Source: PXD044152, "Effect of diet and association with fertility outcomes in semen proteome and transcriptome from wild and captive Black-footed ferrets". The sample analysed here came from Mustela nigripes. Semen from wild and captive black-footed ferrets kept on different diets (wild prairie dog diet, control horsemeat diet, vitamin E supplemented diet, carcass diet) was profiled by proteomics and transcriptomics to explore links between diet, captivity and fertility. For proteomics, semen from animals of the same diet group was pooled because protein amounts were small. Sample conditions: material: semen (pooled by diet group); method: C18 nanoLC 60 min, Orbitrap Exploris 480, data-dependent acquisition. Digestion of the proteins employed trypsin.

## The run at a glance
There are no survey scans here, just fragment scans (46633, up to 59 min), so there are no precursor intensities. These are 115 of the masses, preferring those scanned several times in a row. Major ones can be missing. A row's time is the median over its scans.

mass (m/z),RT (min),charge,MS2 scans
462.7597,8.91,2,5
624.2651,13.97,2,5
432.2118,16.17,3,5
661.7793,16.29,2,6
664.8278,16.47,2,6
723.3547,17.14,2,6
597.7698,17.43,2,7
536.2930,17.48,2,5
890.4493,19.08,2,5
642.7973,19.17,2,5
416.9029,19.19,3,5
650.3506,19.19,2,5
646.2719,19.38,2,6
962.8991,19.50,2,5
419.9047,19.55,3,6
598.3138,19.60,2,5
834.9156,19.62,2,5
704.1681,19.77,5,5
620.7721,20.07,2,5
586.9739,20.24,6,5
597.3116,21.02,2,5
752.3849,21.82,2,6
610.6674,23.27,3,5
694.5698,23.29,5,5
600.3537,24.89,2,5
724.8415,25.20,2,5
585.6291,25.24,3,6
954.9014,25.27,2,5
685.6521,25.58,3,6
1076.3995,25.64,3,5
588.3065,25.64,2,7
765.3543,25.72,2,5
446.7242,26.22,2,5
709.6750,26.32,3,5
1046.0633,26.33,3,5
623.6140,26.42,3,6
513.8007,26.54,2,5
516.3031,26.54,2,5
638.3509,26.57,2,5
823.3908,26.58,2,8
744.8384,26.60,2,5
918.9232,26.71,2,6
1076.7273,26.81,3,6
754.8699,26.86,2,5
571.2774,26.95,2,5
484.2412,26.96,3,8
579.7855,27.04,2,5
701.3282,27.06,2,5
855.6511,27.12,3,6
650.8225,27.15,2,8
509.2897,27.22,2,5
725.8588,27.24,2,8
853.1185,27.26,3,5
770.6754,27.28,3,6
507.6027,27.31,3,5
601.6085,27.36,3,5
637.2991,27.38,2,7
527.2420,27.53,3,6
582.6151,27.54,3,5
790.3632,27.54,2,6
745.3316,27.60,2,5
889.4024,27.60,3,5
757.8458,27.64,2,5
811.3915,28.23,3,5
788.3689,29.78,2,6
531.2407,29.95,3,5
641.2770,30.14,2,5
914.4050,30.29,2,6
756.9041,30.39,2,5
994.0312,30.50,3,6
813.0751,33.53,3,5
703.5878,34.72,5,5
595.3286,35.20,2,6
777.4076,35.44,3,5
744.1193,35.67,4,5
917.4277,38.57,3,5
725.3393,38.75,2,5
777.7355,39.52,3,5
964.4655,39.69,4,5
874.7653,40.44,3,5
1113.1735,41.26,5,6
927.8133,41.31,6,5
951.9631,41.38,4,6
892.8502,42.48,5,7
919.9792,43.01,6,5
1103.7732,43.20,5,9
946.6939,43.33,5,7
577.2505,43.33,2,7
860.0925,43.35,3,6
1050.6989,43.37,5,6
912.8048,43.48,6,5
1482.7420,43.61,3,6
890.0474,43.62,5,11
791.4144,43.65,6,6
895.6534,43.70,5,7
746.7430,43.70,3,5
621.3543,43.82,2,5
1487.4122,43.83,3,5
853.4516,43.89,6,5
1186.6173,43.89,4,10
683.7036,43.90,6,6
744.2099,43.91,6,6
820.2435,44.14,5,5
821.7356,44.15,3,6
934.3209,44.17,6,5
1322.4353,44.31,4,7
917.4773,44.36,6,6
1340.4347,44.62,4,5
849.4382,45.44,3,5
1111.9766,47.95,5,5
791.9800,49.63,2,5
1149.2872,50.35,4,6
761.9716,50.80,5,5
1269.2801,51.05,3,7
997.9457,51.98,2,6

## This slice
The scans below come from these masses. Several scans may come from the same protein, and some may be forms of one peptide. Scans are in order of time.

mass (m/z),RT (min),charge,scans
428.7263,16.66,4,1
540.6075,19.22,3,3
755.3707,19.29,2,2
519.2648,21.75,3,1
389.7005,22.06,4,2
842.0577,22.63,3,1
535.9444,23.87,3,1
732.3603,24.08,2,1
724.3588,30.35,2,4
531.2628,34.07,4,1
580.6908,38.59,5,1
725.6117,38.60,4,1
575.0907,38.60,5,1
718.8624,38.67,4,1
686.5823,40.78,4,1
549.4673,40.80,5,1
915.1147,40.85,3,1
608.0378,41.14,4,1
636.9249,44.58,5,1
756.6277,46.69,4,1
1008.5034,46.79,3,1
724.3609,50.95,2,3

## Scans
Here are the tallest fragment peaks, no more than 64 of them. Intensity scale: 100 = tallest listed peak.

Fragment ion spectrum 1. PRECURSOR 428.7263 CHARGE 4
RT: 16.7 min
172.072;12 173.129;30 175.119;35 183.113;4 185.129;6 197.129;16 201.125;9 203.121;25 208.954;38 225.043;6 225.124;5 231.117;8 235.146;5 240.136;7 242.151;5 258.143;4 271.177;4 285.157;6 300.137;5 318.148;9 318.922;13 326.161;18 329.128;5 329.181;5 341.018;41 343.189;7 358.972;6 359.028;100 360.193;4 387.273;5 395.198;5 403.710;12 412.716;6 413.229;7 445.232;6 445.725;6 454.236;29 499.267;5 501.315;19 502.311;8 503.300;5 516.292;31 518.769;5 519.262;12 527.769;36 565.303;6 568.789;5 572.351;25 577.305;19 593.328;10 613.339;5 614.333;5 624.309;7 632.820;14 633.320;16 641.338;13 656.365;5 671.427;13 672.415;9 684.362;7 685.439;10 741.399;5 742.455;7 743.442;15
Peak identities:
175.12  y1
360.19  y5^2
403.71  y6^2
454.24  y7^2
527.77  y8^2
577.31  y9^2
641.34  y10^2
741.40  y12^2
231.12  b2
318.15  b3
565.30  y4-NH3
395.20  y6-NH3^2
445.23  y7-H2O^2
445.73  y7-NH3^2
518.77  y8-H2O^2
519.26  y8-NH3^2
568.79  y9-NH3^2
632.82  y10-NH3^2
300.14  b3-H2O
413.23  b4-H2O
203.12  a2
329.18  internal SLQ
633.32  y10-NH3^2 isotope
Proposed peptides:
- MVSLQVFTSHNHRR - 99%
Source protein: Acrosin (ACR, M3XRX2, Mustela putorius)

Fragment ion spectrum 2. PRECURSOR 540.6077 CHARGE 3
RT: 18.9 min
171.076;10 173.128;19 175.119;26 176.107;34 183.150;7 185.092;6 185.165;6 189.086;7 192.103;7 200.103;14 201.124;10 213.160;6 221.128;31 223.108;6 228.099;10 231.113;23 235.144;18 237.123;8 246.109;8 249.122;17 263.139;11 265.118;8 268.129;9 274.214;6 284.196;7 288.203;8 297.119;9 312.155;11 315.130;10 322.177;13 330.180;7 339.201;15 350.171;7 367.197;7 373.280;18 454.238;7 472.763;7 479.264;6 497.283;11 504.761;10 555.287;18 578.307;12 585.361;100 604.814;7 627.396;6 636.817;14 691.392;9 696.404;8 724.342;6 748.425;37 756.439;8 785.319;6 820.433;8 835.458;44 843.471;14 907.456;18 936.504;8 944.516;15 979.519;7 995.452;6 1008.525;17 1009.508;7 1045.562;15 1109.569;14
Peak identities:
175.12  y1
578.31  y4
691.39  y5
820.43  y6
907.46  y7
454.24  y7^2
1008.53  y8
504.76  y8^2
1109.57  y9
555.29  y9^2
636.82  y10^2
249.12  b2
627.40  y5-CH4SO
756.44  y6-CH4SO
843.47  y7-CH4SO
944.52  y8-CH4SO
472.76  y8-CH4SO^2
1045.56  y9-CH4SO
604.81  y10-CH4SO^2
231.11  b2-H2O
330.18  b3-H2O
221.13  a2
Proposed peptides:
- FTVYTTSELQM[Oxidation]KR - 99%
Source protein: Sperm acrosome membrane-associated protein 1 (SPACA1, A0A8U0N595, Mustela putorius)

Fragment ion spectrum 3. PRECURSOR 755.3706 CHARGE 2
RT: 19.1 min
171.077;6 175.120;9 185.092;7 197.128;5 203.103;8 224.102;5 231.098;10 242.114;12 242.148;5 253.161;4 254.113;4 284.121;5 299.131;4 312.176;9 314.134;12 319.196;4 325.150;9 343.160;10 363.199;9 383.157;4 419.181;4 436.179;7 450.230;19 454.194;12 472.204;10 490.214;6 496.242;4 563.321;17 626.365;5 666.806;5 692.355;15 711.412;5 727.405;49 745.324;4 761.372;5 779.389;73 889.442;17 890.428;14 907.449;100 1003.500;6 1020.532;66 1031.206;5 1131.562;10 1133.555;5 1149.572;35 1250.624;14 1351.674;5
Peak identities:
175.12  y1
363.20  y3
450.23  y4
563.32  y5
692.36  y6
779.39  y7
907.45  y8
1020.53  y9
1149.57  y10
1250.62  y11
1351.67  y12
490.21  b5
761.37  y7-H2O
889.44  y8-H2O
890.43  y8-NH3
1003.50  y9-NH3
1131.56  y10-H2O
242.11  b3-H2O
343.16  b4-H2O
472.20  b5-H2O
185.09  internal TT-H2O
203.10  internal TT
231.10  internal TE
242.15  internal IQ
Proposed peptides:
- ASTTEIQSELSSTR - 99%
Source protein: Sperm acrosome membrane-associated protein 1 (SPACA1, A0A8U0N595, Mustela putorius)

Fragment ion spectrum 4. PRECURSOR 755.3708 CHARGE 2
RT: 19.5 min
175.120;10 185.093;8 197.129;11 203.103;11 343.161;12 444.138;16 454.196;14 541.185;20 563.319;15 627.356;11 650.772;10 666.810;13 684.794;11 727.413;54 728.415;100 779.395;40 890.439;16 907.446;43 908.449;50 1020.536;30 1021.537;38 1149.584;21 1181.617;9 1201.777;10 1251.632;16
The same precursor as scan 3 and at about the same time. Shared peaks include that scan's y1, y5, y7, y8, y9 and y10.
Peak identities:
175.12  y1
563.32  y5
779.40  y7
907.45  y8
1020.54  y9
1149.58  y10
890.44  y8-NH3
343.16  b4-H2O
908.45  y8 isotope
1021.54  y9 isotope
Proposed peptides:
- ASTTEIQSELSSTR - 90%
Source protein: Sperm acrosome membrane-associated protein 1 (SPACA1, A0A8U0N595, Mustela putorius)

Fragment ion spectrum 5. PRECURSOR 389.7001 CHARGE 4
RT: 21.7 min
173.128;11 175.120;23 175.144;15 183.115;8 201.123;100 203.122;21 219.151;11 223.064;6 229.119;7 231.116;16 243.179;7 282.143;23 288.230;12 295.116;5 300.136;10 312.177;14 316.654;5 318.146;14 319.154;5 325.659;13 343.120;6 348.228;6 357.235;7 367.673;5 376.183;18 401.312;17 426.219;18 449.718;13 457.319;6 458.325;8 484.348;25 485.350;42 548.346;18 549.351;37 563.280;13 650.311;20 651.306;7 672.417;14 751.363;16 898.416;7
Relative to scan 1, the neutral mass is about 156.10 Da lighter. Shared peaks include that scan's b2, b3 and y1. Moved by the same mass, divided by the ion's charge: scan 1's y5^2 to 282.14 (y4^2 here), y6^2 to 325.66 (y5^2 here), y7^2 to 376.18 (y6^2 here), y8^2 to 449.72 (y7^2 here).
Peak identities:
175.12  y1
312.18  y2
426.22  y3
563.28  y4
282.14  y4^2
650.31  y5
325.66  y5^2
751.36  y6
376.18  y6^2
449.72  y7^2
231.12  b2
318.15  b3
316.65  y5-H2O^2
367.67  y6-NH3^2
300.14  b3-H2O
203.12  a2
Proposed peptides:
- MVSLQVFTSHNHR - 99%
Source protein: Acrosin (ACR, M3XRX2, Mustela putorius)

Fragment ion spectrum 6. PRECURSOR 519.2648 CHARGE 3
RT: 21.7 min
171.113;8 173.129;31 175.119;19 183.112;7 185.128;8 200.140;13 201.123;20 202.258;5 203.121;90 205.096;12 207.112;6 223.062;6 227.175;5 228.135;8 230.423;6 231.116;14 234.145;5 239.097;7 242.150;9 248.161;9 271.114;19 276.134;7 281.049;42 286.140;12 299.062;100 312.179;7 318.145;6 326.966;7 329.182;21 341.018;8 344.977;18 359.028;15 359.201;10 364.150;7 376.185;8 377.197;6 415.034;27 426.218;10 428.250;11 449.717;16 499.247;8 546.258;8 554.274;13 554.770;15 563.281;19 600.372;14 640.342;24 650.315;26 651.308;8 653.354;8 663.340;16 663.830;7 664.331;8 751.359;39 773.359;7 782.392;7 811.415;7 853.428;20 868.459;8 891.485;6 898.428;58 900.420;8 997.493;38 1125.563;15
The same neutral mass as scan 5, in a different charge state and at about the same time. Shared peaks include that scan's y1, y2, y3, y4, y5, y6, y6^2 and y7^2.
Peak identities:
175.12  y1
312.18  y2
426.22  y3
563.28  y4
650.32  y5
751.36  y6
376.19  y6^2
898.43  y7
449.72  y7^2
997.49  y8
499.25  y8^2
1125.56  y9
663.34  y11^2
231.12  b2
318.15  b3
546.26  y4-NH3
554.27  y9-H2O^2
554.77  y9-NH3^2
640.34  b6-H2O
203.12  a2
173.13  internal SL-CO
183.11  internal SL-H2O
200.14  internal QV-CO
201.12  internal SL
228.14  internal QV
242.15  internal LQ
329.18  internal SLQ
428.25  internal VSLQ
Proposed peptides:
- MVSLQVFTSHNHR - 99%
Source protein: Acrosin (ACR, M3XRX2, Mustela putorius)

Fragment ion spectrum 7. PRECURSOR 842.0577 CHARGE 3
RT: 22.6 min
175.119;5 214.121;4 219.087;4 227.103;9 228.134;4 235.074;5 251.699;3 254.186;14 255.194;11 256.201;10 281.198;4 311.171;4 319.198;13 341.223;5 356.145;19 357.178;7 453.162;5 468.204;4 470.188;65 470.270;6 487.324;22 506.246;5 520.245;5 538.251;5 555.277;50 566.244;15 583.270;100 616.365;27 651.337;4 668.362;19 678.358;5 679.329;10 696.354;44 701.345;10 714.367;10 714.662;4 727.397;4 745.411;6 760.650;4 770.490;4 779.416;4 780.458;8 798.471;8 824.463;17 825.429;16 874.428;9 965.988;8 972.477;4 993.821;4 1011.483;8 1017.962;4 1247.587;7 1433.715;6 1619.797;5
Peak identities: nothing assigned
Proposed peptides: not identified

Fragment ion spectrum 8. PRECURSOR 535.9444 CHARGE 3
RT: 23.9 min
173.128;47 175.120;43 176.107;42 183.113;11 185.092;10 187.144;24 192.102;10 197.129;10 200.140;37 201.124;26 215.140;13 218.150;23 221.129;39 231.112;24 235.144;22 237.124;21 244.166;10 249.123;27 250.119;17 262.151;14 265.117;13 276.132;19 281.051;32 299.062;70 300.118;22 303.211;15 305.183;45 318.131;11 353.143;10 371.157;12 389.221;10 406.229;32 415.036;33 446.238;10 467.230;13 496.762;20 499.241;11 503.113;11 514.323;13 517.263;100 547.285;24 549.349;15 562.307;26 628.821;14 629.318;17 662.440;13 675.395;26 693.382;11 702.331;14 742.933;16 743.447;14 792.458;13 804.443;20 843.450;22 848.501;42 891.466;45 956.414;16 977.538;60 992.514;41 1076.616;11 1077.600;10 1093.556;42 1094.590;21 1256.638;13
Peak identities:
175.12  y1
303.21  y2
562.31  y4
675.40  y5
804.44  y6
891.47  y7
446.24  y7^2
992.51  y8
496.76  y8^2
1093.56  y9
547.29  y9^2
1256.64  y10
628.82  y10^2
249.12  b2
231.11  b2-H2O
221.13  a2
300.12  internal TSE-H2O
318.13  internal TSE
629.32  y10^2 isotope
Proposed peptides:
- FTVYTTSELQMKR as its M+2 isotope - 99%
Source protein: Sperm acrosome membrane-associated protein 1 (SPACA1, A0A8U0N595, Mustela putorius)

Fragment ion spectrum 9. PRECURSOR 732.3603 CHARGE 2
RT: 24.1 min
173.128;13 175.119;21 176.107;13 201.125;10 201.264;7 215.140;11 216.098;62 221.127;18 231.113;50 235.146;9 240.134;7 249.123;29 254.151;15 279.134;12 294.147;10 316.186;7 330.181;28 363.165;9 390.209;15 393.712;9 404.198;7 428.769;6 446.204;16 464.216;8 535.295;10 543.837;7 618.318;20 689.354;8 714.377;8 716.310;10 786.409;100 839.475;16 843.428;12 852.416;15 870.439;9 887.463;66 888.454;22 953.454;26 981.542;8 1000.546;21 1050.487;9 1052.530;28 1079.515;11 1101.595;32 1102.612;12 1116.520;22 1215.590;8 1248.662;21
Against scan 2, the neutral mass is about 156.10 Da lighter. Shared peaks include that scan's b2. Shifted by that mass: that scan's y5 to 535.30 (y4 here), y8 to 852.42 (y7 here), y9 to 953.45 (y8 here).
Peak identities:
294.15  y2
535.30  y4
852.42  y7
953.45  y8
1116.52  y9
1215.59  y10
249.12  b2
404.20  y3-H2O
1052.53  y9-CH4SO
231.11  b2-H2O
330.18  b3-H2O
221.13  a2
Proposed peptides:
- FTVYTTSELQM[Oxidation]K - 99%
Source protein: Sperm acrosome membrane-associated protein 1 (SPACA1, A0A8U0N595, Mustela putorius)
Another precursor seems to contribute: SQFTITPGSEQIR [z=2] - y1 175.12, b2 216.10, b3 363.17, b4 464.22, y6 689.35, y7 786.41, y8 887.46, y9 1000.55, y10 1101.60, y11 1248.66

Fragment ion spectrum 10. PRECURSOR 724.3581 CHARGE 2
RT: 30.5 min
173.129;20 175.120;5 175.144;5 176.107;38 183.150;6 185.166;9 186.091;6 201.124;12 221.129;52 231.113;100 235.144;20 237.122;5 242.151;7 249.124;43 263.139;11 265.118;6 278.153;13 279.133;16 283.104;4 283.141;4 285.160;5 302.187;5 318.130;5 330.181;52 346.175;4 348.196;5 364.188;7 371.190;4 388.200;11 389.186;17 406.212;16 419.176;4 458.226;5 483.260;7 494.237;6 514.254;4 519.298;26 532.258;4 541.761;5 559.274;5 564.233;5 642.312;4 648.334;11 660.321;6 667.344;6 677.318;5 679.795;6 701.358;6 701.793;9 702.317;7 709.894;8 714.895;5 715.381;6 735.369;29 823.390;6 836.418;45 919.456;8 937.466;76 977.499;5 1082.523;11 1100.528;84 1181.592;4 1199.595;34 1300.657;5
Compared with scan 9, the neutral mass is about 16.00 Da lighter. The peaks in common include scan 9's b2. Moved by the same mass: scan 9's y4 to 519.30, y7 to 836.42, y8 to 937.47, y9 to 1100.53, y10 to 1199.60.
Peak identities:
278.15  y2
406.21  y3
519.30  y4
648.33  y5
735.37  y6
836.42  y7
937.47  y8
1100.53  y9
1199.60  y10
1300.66  y11
249.12  b2
348.20  b3
388.20  y3-H2O
389.19  y3-NH3
919.46  y8-H2O
1082.52  y9-H2O
541.76  y9-H2O^2
1181.59  y10-H2O
642.31  y11-NH3^2
231.11  b2-H2O
330.18  b3-H2O
221.13  a2
173.13  internal TV-CO
201.12  internal TV
235.14  internal VY-CO
237.12  internal YT-CO
242.15  internal LQ
263.14  internal VY
265.12  internal YT
318.13  internal TSE
346.18  internal TVY-H2O
364.19  internal TVY
371.19  internal ELQ
419.18  internal TTSE
458.23  internal SELQ
Proposed peptides:
- FTVYTTSELQMK - 99%
Source protein: Sperm acrosome membrane-associated protein 1 (SPACA1, A0A8U0N595, Mustela putorius)

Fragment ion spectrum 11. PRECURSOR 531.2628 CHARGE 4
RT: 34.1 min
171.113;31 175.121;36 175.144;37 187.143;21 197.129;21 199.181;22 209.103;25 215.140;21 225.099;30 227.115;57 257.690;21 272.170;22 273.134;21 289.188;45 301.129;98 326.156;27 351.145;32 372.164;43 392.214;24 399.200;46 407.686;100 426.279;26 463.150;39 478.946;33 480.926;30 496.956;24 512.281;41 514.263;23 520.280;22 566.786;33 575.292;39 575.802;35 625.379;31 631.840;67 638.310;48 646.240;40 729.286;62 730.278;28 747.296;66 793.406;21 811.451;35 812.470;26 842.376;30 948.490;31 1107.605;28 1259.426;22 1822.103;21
Peak identities:
227.12  y2
399.20  y4
512.28  y5
625.38  y6
811.45  y7
948.49  y8
575.29  y10^2
631.84  y11^2
301.13  b2
372.16  b3
646.24  b6
747.30  b7
209.10  y2-H2O
566.79  y10-NH3^2
729.29  b7-H2O
842.38  b8-H2O
273.13  a2
187.14  internal TL-CO
197.13  internal TL-H2O
215.14  internal TL
225.10  internal SH
Proposed peptides:
- YHAC[Carbamidomethyl]GGTLLNSHWLLTAAH - 99%
Source protein: Acrosin (ACR, M3XRX2, Mustela putorius)

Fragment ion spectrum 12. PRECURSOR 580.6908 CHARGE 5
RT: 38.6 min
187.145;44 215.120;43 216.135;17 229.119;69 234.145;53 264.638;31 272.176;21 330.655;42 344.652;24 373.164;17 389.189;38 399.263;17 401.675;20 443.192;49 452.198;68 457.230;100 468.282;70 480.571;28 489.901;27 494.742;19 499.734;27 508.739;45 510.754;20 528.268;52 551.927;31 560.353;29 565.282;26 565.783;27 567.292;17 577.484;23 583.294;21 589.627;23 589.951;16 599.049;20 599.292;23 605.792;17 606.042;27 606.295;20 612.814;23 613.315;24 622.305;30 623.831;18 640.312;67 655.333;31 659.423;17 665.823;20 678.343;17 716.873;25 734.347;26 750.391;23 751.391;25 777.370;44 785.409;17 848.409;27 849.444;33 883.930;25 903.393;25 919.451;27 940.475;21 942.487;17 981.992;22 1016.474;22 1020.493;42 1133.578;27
Peak identities:
234.15  y2
640.31  y5
777.37  y6
389.19  y6^2
848.41  y7
919.45  y8
1020.49  y9
510.75  y9^2
1133.58  y10
567.29  y10^2
623.83  y11^2
716.87  y12^2
785.41  y13^2
942.49  y16^2
457.23  b3
229.12  b3^2
528.27  b4
264.64  b4^2
344.65  b5^2
373.16  b6^2
401.68  b7^2
903.39  b8
452.20  b8^2
1016.47  b9
508.74  b9^2
565.28  b10^2
622.31  b11^2
665.82  b12^2
734.35  b13^2
489.90  b13^3
551.93  b14^3
883.93  b15^2
589.63  b15^3
940.48  b16^2
216.14  y2-H2O
443.19  b8-H2O^2
499.73  b9-H2O^2
981.99  b17-H2O^2
399.26  internal LLTA
565.78  b10^2 isotope
Proposed peptides:
- RYHAC[Carbamidomethyl]GGTLLNSHWLLTAAHC[Carbamidomethyl]FVSK - 99%
Source protein: Acrosin (ACR, M3XRX2, Mustela putorius)

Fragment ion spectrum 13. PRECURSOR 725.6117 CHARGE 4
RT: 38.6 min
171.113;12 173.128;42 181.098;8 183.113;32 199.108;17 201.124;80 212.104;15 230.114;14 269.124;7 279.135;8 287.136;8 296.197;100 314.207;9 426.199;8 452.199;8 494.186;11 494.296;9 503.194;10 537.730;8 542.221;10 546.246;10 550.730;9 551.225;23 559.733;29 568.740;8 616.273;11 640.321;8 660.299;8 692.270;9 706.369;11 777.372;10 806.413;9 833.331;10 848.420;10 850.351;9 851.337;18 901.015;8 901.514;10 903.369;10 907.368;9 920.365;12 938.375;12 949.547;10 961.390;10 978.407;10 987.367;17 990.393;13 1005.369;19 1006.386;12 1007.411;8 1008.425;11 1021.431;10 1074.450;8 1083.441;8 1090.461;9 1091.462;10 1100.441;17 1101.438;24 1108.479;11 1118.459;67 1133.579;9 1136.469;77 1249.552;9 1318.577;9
Same neutral mass as scan 12, at another charge and at about the same time. The peaks in common include that scan's b8^2, y6 and y10.
Peak identities:
777.37  y6
1133.58  y10
452.20  b8^2
Proposed peptides:
- RYHAC[Carbamidomethyl]GGTLLNSHWLLTAAHC[Carbamidomethyl]FVSK - 60%
Source protein: Acrosin (ACR, M3XRX2, Mustela putorius), if the peptide is right

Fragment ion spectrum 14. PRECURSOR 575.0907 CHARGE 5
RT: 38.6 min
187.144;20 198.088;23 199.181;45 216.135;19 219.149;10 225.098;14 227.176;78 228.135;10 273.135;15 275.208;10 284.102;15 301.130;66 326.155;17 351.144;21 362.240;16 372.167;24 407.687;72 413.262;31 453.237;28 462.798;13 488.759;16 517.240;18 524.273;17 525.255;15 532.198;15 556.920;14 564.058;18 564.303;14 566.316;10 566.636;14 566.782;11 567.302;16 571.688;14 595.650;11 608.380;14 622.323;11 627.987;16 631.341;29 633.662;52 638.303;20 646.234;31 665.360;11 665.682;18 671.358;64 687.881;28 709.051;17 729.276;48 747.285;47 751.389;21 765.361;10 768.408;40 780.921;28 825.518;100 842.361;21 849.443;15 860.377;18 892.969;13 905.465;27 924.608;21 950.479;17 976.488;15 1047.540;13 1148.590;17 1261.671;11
Against scan 11, this peptide measures about 749.40 Da heavier. The peaks in common include that scan's b2, b3, b6 and b7. Shifted by that mass: that scan's y4 to 1148.59 (y10 here), y5 to 1261.67 (y11 here).
Peak identities:
275.21  y2
362.24  y3
608.38  y5
768.41  y6
905.47  y7
453.24  y7^2
488.76  y8^2
1047.54  y9
524.27  y9^2
1148.59  y10
1261.67  y11
631.34  y11^2
687.88  y12^2
780.92  y13^2
849.44  y14^2
566.64  y14^3
892.97  y15^2
595.65  y15^3
633.66  y16^3
671.36  y17^3
709.05  y18^3
301.13  b2
372.17  b3
532.20  b4
646.23  b6
747.29  b7
860.38  b8
751.39  y6-NH3
729.28  b7-H2O
842.36  b8-H2O
273.14  a2
571.69  parent-NH3^5
199.18  internal LL-CO
216.14  internal SK
225.10  internal SH
227.18  internal LL
228.14  internal LN
Proposed peptides:
- YHAC[Carbamidomethyl]GGTLLNSHWLLTAAHC[Carbamidomethyl]FVSKK - 99%
Source protein: Acrosin (ACR, M3XRX2, Mustela putorius)

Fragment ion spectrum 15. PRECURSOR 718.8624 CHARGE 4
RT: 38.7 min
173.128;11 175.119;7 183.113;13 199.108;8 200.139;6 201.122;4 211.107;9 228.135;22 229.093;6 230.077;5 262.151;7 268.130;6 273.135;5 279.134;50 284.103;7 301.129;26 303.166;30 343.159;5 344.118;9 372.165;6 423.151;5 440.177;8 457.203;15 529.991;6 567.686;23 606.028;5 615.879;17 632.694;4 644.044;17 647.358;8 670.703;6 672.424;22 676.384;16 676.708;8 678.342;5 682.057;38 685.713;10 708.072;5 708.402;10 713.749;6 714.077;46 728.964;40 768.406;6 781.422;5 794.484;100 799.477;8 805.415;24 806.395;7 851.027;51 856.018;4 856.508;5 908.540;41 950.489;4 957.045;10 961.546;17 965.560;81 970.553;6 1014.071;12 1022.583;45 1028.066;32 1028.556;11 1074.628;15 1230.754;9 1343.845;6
Peak identities: nothing assigned
Proposed peptides: unassigned

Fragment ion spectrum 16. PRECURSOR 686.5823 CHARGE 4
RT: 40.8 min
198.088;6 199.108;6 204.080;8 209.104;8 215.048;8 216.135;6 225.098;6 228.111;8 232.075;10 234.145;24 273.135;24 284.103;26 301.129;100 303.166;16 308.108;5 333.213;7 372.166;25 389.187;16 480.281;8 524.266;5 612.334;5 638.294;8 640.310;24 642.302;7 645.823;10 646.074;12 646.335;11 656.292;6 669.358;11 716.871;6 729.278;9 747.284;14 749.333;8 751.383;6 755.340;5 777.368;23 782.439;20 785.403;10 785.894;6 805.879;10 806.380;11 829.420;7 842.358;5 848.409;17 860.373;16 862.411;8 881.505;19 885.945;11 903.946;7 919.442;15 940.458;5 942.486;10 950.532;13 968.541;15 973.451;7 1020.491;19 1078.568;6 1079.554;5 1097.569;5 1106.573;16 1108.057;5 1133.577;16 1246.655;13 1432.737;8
Compared with scan 14, the neutral mass is about 128.12 Da lighter. Shared peaks include scan 14's b2, b3, b7 and b8. Moved by the same mass, divided by the ion's charge: that scan's y7^2 to 389.19 (y6^2 here), y9 to 919.44 (y8 here), y10 to 1020.49 (y9 here), y11 to 1133.58 (y10 here), y13^2 to 716.87 (y12^2 here).
Peak identities:
234.15  y2
333.21  y3
480.28  y4
640.31  y5
777.37  y6
389.19  y6^2
848.41  y7
919.44  y8
1020.49  y9
1133.58  y10
1246.66  y11
1432.74  y12
716.87  y12^2
785.40  y13^2
885.95  y15^2
942.49  y16^2
1106.57  y20^2
645.82  y23^4
301.13  b2
372.17  b3
747.28  b7
860.37  b8
973.45  b9
656.29  b12^2
749.33  b13^2
805.88  b14^2
862.41  b15^2
216.14  y2-H2O
1097.57  y20-H2O^2
729.28  b7-H2O
842.36  b8-H2O
903.95  b16-H2O^2
273.14  a2
204.08  internal AC[Carbamidomethyl]-CO
209.10  internal HA
225.10  internal SH
232.08  internal AC[Carbamidomethyl]
308.11  internal C[Carbamidomethyl]F
646.07  y23^4 isotope
806.38  b14^2 isotope
Proposed peptides:
- YHAC[Carbamidomethyl]GGTLLNSHWLLTAAHC[Carbamidomethyl]FVSK - 90%
Source protein: Acrosin (ACR, M3XRX2, Mustela putorius)

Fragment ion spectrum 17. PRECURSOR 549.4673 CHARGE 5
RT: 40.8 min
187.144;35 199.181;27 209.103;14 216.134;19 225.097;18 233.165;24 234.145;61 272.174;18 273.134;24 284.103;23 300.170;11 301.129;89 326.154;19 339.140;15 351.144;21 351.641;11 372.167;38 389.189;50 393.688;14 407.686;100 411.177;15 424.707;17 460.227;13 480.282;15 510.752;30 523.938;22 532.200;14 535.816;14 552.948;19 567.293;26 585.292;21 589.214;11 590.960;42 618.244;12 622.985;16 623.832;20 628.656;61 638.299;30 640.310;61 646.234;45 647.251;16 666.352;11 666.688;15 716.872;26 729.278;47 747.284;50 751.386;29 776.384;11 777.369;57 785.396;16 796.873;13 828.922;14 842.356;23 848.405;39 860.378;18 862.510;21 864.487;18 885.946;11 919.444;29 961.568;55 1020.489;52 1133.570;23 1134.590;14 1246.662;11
The same neutral mass as scan 16, at another charge and at about the same time. Recurring here: that scan's y7, y8, y9, y10, y11, y12^2, y13^2 and y15^2.
Peak identities:
234.15  y2
480.28  y4
640.31  y5
777.37  y6
389.19  y6^2
848.41  y7
424.71  y7^2
919.44  y8
460.23  y8^2
1020.49  y9
510.75  y9^2
1133.57  y10
567.29  y10^2
1246.66  y11
623.83  y11^2
716.87  y12^2
785.40  y13^2
523.94  y13^3
828.92  y14^2
552.95  y14^3
885.95  y15^2
590.96  y15^3
628.66  y16^3
666.35  y17^3
301.13  b2
372.17  b3
532.20  b4
589.21  b5
646.23  b6
747.28  b7
860.38  b8
216.13  y2-H2O
729.28  b7-H2O
842.36  b8-H2O
796.87  b14-H2O^2
273.13  a2
618.24  a6
209.10  internal HA
225.10  internal SH
272.17  internal WL-CO
300.17  internal WL
339.14  internal NSH
411.18  internal SHW
666.69  y17^3 isotope
Proposed peptides:
- YHAC[Carbamidomethyl]GGTLLNSHWLLTAAHC[Carbamidomethyl]FVSK - 90%
Source protein: Acrosin (ACR, M3XRX2, Mustela putorius)

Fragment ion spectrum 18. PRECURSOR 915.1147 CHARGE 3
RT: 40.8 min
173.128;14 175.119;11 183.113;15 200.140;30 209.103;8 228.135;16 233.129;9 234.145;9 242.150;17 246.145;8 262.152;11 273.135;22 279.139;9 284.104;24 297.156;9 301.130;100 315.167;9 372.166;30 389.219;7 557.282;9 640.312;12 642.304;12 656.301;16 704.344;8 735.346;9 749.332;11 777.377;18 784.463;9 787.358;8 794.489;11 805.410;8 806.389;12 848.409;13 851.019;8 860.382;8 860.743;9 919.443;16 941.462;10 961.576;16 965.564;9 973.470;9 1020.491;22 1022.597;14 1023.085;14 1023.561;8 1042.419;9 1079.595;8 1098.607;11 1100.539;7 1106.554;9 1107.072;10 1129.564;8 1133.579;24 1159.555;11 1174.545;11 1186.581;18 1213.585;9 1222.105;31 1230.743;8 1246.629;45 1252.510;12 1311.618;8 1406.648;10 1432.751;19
The same neutral mass as scan 17, at another charge and at about the same time. The peaks in common include that scan's b8, y2, y5, y6, y7, y8, y9 and y10.
Peak identities:
234.15  y2
640.31  y5
777.38  y6
848.41  y7
919.44  y8
1020.49  y9
1133.58  y10
1432.75  y12
1106.55  y20^2
1186.58  y21^2
1222.11  y22^2
301.13  b2
372.17  b3
860.38  b8
973.47  b9
1174.55  b11
656.30  b12^2
749.33  b13^2
1213.59  y22-NH3^2
273.14  a2
200.14  internal LN-CO
209.10  internal HA
228.14  internal LN
297.16  internal LNS-H2O
315.17  internal LNS
Proposed peptides:
- YHAC[Carbamidomethyl]GGTLLNSHWLLTAAHC[Carbamidomethyl]FVSK - 99%
Source protein: Acrosin (ACR, M3XRX2, Mustela putorius)

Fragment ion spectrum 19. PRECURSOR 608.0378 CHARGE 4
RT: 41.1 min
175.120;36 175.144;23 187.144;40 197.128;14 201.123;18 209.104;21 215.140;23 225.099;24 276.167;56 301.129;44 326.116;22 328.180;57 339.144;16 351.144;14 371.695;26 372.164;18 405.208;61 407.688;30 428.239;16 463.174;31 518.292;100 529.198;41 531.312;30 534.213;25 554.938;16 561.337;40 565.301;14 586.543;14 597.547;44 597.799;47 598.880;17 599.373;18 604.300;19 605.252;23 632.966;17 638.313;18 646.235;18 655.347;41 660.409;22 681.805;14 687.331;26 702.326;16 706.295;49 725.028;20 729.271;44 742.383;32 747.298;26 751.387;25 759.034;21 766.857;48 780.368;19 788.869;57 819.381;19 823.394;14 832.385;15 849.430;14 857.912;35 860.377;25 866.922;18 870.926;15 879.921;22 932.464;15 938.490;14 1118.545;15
Compared with scan 11, the neutral mass is about 307.10 Da heavier. The peaks in common include scan 11's b2, b3 and b6. Moved by the same mass: that scan's y2 to 534.21 (y4 here), y4 to 706.30 (y6 here), y5 to 819.38 (y7 here), y6 to 932.46 (y8 here), y7 to 1118.55 (y9 here).
Peak identities:
326.12  y2
463.17  y3
534.21  y4
605.25  y5
706.30  y6
819.38  y7
932.46  y8
1118.55  y9
301.13  b2
372.16  b3
646.24  b6
860.38  b8
729.27  b7-H2O
Proposed peptides:
- YHAC[Carbamidomethyl]GGTLLNSHWLLTAAHC[Carbamidomethyl]F - 99%
Source protein: Acrosin (ACR, M3XRX2, Mustela putorius)

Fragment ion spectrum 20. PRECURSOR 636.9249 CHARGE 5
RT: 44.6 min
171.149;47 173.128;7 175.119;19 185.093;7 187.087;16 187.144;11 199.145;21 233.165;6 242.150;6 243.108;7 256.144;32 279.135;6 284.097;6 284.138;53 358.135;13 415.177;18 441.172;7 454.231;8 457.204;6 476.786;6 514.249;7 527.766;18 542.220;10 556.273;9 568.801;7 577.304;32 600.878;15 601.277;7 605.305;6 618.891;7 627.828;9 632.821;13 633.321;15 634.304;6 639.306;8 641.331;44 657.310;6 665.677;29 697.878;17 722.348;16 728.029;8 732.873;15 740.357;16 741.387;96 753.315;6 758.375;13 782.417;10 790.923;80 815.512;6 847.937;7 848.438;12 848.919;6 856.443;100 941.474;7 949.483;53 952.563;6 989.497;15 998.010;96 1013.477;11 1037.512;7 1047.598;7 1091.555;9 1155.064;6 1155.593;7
Peak identities:
175.12  y1
454.23  y7^2
527.77  y8^2
577.30  y9^2
641.33  y10^2
697.88  y11^2
741.39  y12^2
790.92  y13^2
856.44  y14^2
949.48  y15^2
633.32  y15^3
998.01  y16^2
665.68  y16^3
1155.06  y19^2
199.15  b2
556.27  b6
657.31  b7
758.38  b8
1037.51  y8-NH3
632.82  y10-NH3^2
732.87  y12-NH3^2
782.42  y13-NH3^2
847.94  y14-NH3^2
989.50  y16-NH3^2
639.31  b7-H2O
740.36  b8-H2O
171.15  a2
242.15  internal LQ
243.11  internal GGQ
256.14  internal WP-CO
284.14  internal WP
358.14  internal GGQD
415.18  internal PWM
514.25  internal PWMV
601.28  internal PWMVS
848.44  y14-NH3^2 isotope
Proposed peptides:
- VVGGQDTTIGAWPWMVSLQVFTSHNHRR as its M+1 isotope - 99%
Source protein: Acrosin (ACR, M3XRX2, Mustela putorius)

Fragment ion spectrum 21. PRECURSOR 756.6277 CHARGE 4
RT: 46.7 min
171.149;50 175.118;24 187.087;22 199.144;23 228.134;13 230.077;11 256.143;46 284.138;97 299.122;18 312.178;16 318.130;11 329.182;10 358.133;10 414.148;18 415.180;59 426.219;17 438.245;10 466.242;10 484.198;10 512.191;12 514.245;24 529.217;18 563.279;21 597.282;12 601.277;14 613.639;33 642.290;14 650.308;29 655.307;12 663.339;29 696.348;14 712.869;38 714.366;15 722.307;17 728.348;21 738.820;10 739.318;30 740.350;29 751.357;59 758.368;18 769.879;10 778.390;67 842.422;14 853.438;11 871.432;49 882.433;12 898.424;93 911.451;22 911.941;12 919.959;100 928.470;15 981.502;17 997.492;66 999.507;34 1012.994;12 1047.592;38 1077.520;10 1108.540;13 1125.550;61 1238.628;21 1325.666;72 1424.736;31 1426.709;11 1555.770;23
Compared with scan 6, the neutral mass is about 1467.71 Da heavier. The peaks in common include that scan's y3, y4, y5, y6, y7, y8, y9 and y11^2.
Peak identities:
175.12  y1
312.18  y2
426.22  y3
563.28  y4
650.31  y5
751.36  y6
898.42  y7
997.49  y8
1125.55  y9
1238.63  y10
1325.67  y11
663.34  y11^2
1424.74  y12
712.87  y12^2
1555.77  y13
778.39  y13^2
871.43  y14^2
919.96  y15^2
613.64  y15^3
1012.99  y16^2
199.14  b2
758.37  b8
928.47  b10
999.51  b11
769.88  y13-NH3^2
740.35  b8-H2O
853.44  b9-H2O
911.45  b10-NH3
981.50  b11-H2O
171.15  a2
228.13  internal QV
256.14  internal WP-CO
284.14  internal WP
318.13  internal DTT
329.18  internal SLQ
358.13  internal GGQD
415.18  internal PWM
514.25  internal PWMV
601.28  internal PWMVS
714.37  internal PWMVSL
Proposed peptides:
- VVGGQDTTIGAWPWMVSLQVFTSHNHR - 99%
Source protein: Acrosin (ACR, M3XRX2, Mustela putorius)

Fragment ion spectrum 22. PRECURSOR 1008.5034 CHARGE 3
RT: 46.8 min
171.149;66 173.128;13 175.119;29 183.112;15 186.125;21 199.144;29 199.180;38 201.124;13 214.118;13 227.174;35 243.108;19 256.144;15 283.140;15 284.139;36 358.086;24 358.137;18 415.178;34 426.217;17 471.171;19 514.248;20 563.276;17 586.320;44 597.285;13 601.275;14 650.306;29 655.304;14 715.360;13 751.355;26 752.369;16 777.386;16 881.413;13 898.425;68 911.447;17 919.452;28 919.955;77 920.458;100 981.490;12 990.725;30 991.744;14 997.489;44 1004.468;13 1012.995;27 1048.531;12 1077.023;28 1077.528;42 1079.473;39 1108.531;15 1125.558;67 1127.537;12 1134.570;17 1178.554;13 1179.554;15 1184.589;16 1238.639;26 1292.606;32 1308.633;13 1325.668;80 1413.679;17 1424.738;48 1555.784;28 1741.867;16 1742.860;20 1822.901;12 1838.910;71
Same neutral mass as scan 21, at another charge and at about the same time. Shared peaks include scan 21's y8, y9, y10, y11, y12, y13, y15^2 and y16^2.
Peak identities:
175.12  y1
426.22  y3
563.28  y4
650.31  y5
751.36  y6
898.43  y7
997.49  y8
1125.56  y9
1238.64  y10
1325.67  y11
1424.74  y12
1555.78  y13
1741.87  y14
1838.91  y15
919.96  y15^2
1013.00  y16^2
1048.53  y17^2
1077.02  y18^2
199.14  b2
881.41  y7-NH3
1108.53  y9-NH3
1308.63  y11-NH3
1004.47  y16-NH3^2
911.45  b10-NH3
981.49  b11-H2O
171.15  a2
173.13  internal SL-CO
183.11  internal SL-H2O
201.12  internal SL
214.12  internal VGG
243.11  internal GGQ
256.14  internal WP-CO
284.14  internal WP
358.14  internal GGQD
415.18  internal PWM
514.25  internal PWMV
601.28  internal PWMVS
920.46  y15^2 isotope
1077.53  y18^2 isotope
1742.86  y14 isotope
Proposed peptides:
- VVGGQDTTIGAWPWMVSLQVFTSHNHR - 99%
Source protein: Acrosin (ACR, M3XRX2, Mustela putorius)

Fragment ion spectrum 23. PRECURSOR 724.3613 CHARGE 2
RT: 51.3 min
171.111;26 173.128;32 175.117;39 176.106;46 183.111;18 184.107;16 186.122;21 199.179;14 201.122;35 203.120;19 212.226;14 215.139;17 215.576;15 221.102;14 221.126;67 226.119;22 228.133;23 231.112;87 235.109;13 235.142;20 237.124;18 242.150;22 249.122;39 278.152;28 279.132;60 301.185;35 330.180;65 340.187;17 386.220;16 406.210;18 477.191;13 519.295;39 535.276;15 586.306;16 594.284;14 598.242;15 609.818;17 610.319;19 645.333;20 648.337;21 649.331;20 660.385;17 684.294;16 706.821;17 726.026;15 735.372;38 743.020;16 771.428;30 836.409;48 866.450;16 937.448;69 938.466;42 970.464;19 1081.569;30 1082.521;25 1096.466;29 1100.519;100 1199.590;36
Same precursor as scan 10, but 21 min later. Recurring here: scan 10's y3, y4, y5, y6, y7, y8, y9 and y10.
Peak identities:
278.15  y2
406.21  y3
519.30  y4
648.34  y5
735.37  y6
836.41  y7
937.45  y8
1100.52  y9
1199.59  y10
249.12  b2
1082.52  y9-H2O
231.11  b2-H2O
330.18  b3-H2O
594.28  b5-H2O
221.13  a2
173.13  internal TV-CO
183.11  internal TV-H2O
201.12  internal TV
242.15  internal LQ
Proposed peptides:
- FTVYTTSELQMK - 99%
Source protein: Sperm acrosome membrane-associated protein 1 (SPACA1, A0A8U0N595, Mustela putorius)

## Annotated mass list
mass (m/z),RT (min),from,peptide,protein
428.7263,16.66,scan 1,MVSLQVFTSHNHRR,ACR
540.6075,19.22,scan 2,FTVYTTSELQM[Oxidation]KR,SPACA1
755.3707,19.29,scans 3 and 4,ASTTEIQSELSSTR,SPACA1
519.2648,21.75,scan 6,MVSLQVFTSHNHR,ACR
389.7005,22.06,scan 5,MVSLQVFTSHNHR,ACR
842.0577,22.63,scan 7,unknown,-
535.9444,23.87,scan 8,FTVYTTSELQMKR as its M+2 isotope,SPACA1
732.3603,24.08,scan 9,FTVYTTSELQM[Oxidation]K,SPACA1
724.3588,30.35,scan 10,FTVYTTSELQMK,SPACA1
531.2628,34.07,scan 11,YHAC[Carbamidomethyl]GGTLLNSHWLLTAAH,ACR
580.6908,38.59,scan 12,RYHAC[Carbamidomethyl]GGTLLNSHWLLTAAHC[Carbamidomethyl]FVSK,ACR
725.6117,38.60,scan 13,RYHAC[Carbamidomethyl]GGTLLNSHWLLTAAHC[Carbamidomethyl]FVSK (uncertain),"ACR, if the peptide is right"
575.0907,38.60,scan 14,YHAC[Carbamidomethyl]GGTLLNSHWLLTAAHC[Carbamidomethyl]FVSKK,ACR
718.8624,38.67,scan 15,unknown,-
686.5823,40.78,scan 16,YHAC[Carbamidomethyl]GGTLLNSHWLLTAAHC[Carbamidomethyl]FVSK,ACR
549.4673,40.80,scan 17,YHAC[Carbamidomethyl]GGTLLNSHWLLTAAHC[Carbamidomethyl]FVSK,ACR
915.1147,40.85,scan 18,YHAC[Carbamidomethyl]GGTLLNSHWLLTAAHC[Carbamidomethyl]FVSK,ACR
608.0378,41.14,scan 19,YHAC[Carbamidomethyl]GGTLLNSHWLLTAAHC[Carbamidomethyl]F,ACR
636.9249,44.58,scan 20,VVGGQDTTIGAWPWMVSLQVFTSHNHRR as its M+1 isotope,ACR
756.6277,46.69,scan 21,VVGGQDTTIGAWPWMVSLQVFTSHNHR,ACR
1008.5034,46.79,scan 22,VVGGQDTTIGAWPWMVSLQVFTSHNHR,ACR
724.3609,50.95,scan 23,FTVYTTSELQMK,SPACA1

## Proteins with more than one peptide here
- Scans 1, 5, 6, 11, 12, 14, 16, 17, 18, 19, 20, 21 and 22: 9 peptides of Acrosin (ACR, M3XRX2, Mustela putorius). These scans cover residues 43-95 of its 413 residues. Scan 13 may belong here too.
- Scans 2, 3, 4, 8, 9, 10 and 23: 3 peptides of Sperm acrosome membrane-associated protein 1 (SPACA1, A0A8U0N595, Mustela putorius). These scans cover residues 243-255 and 301-314 of its 341 residues.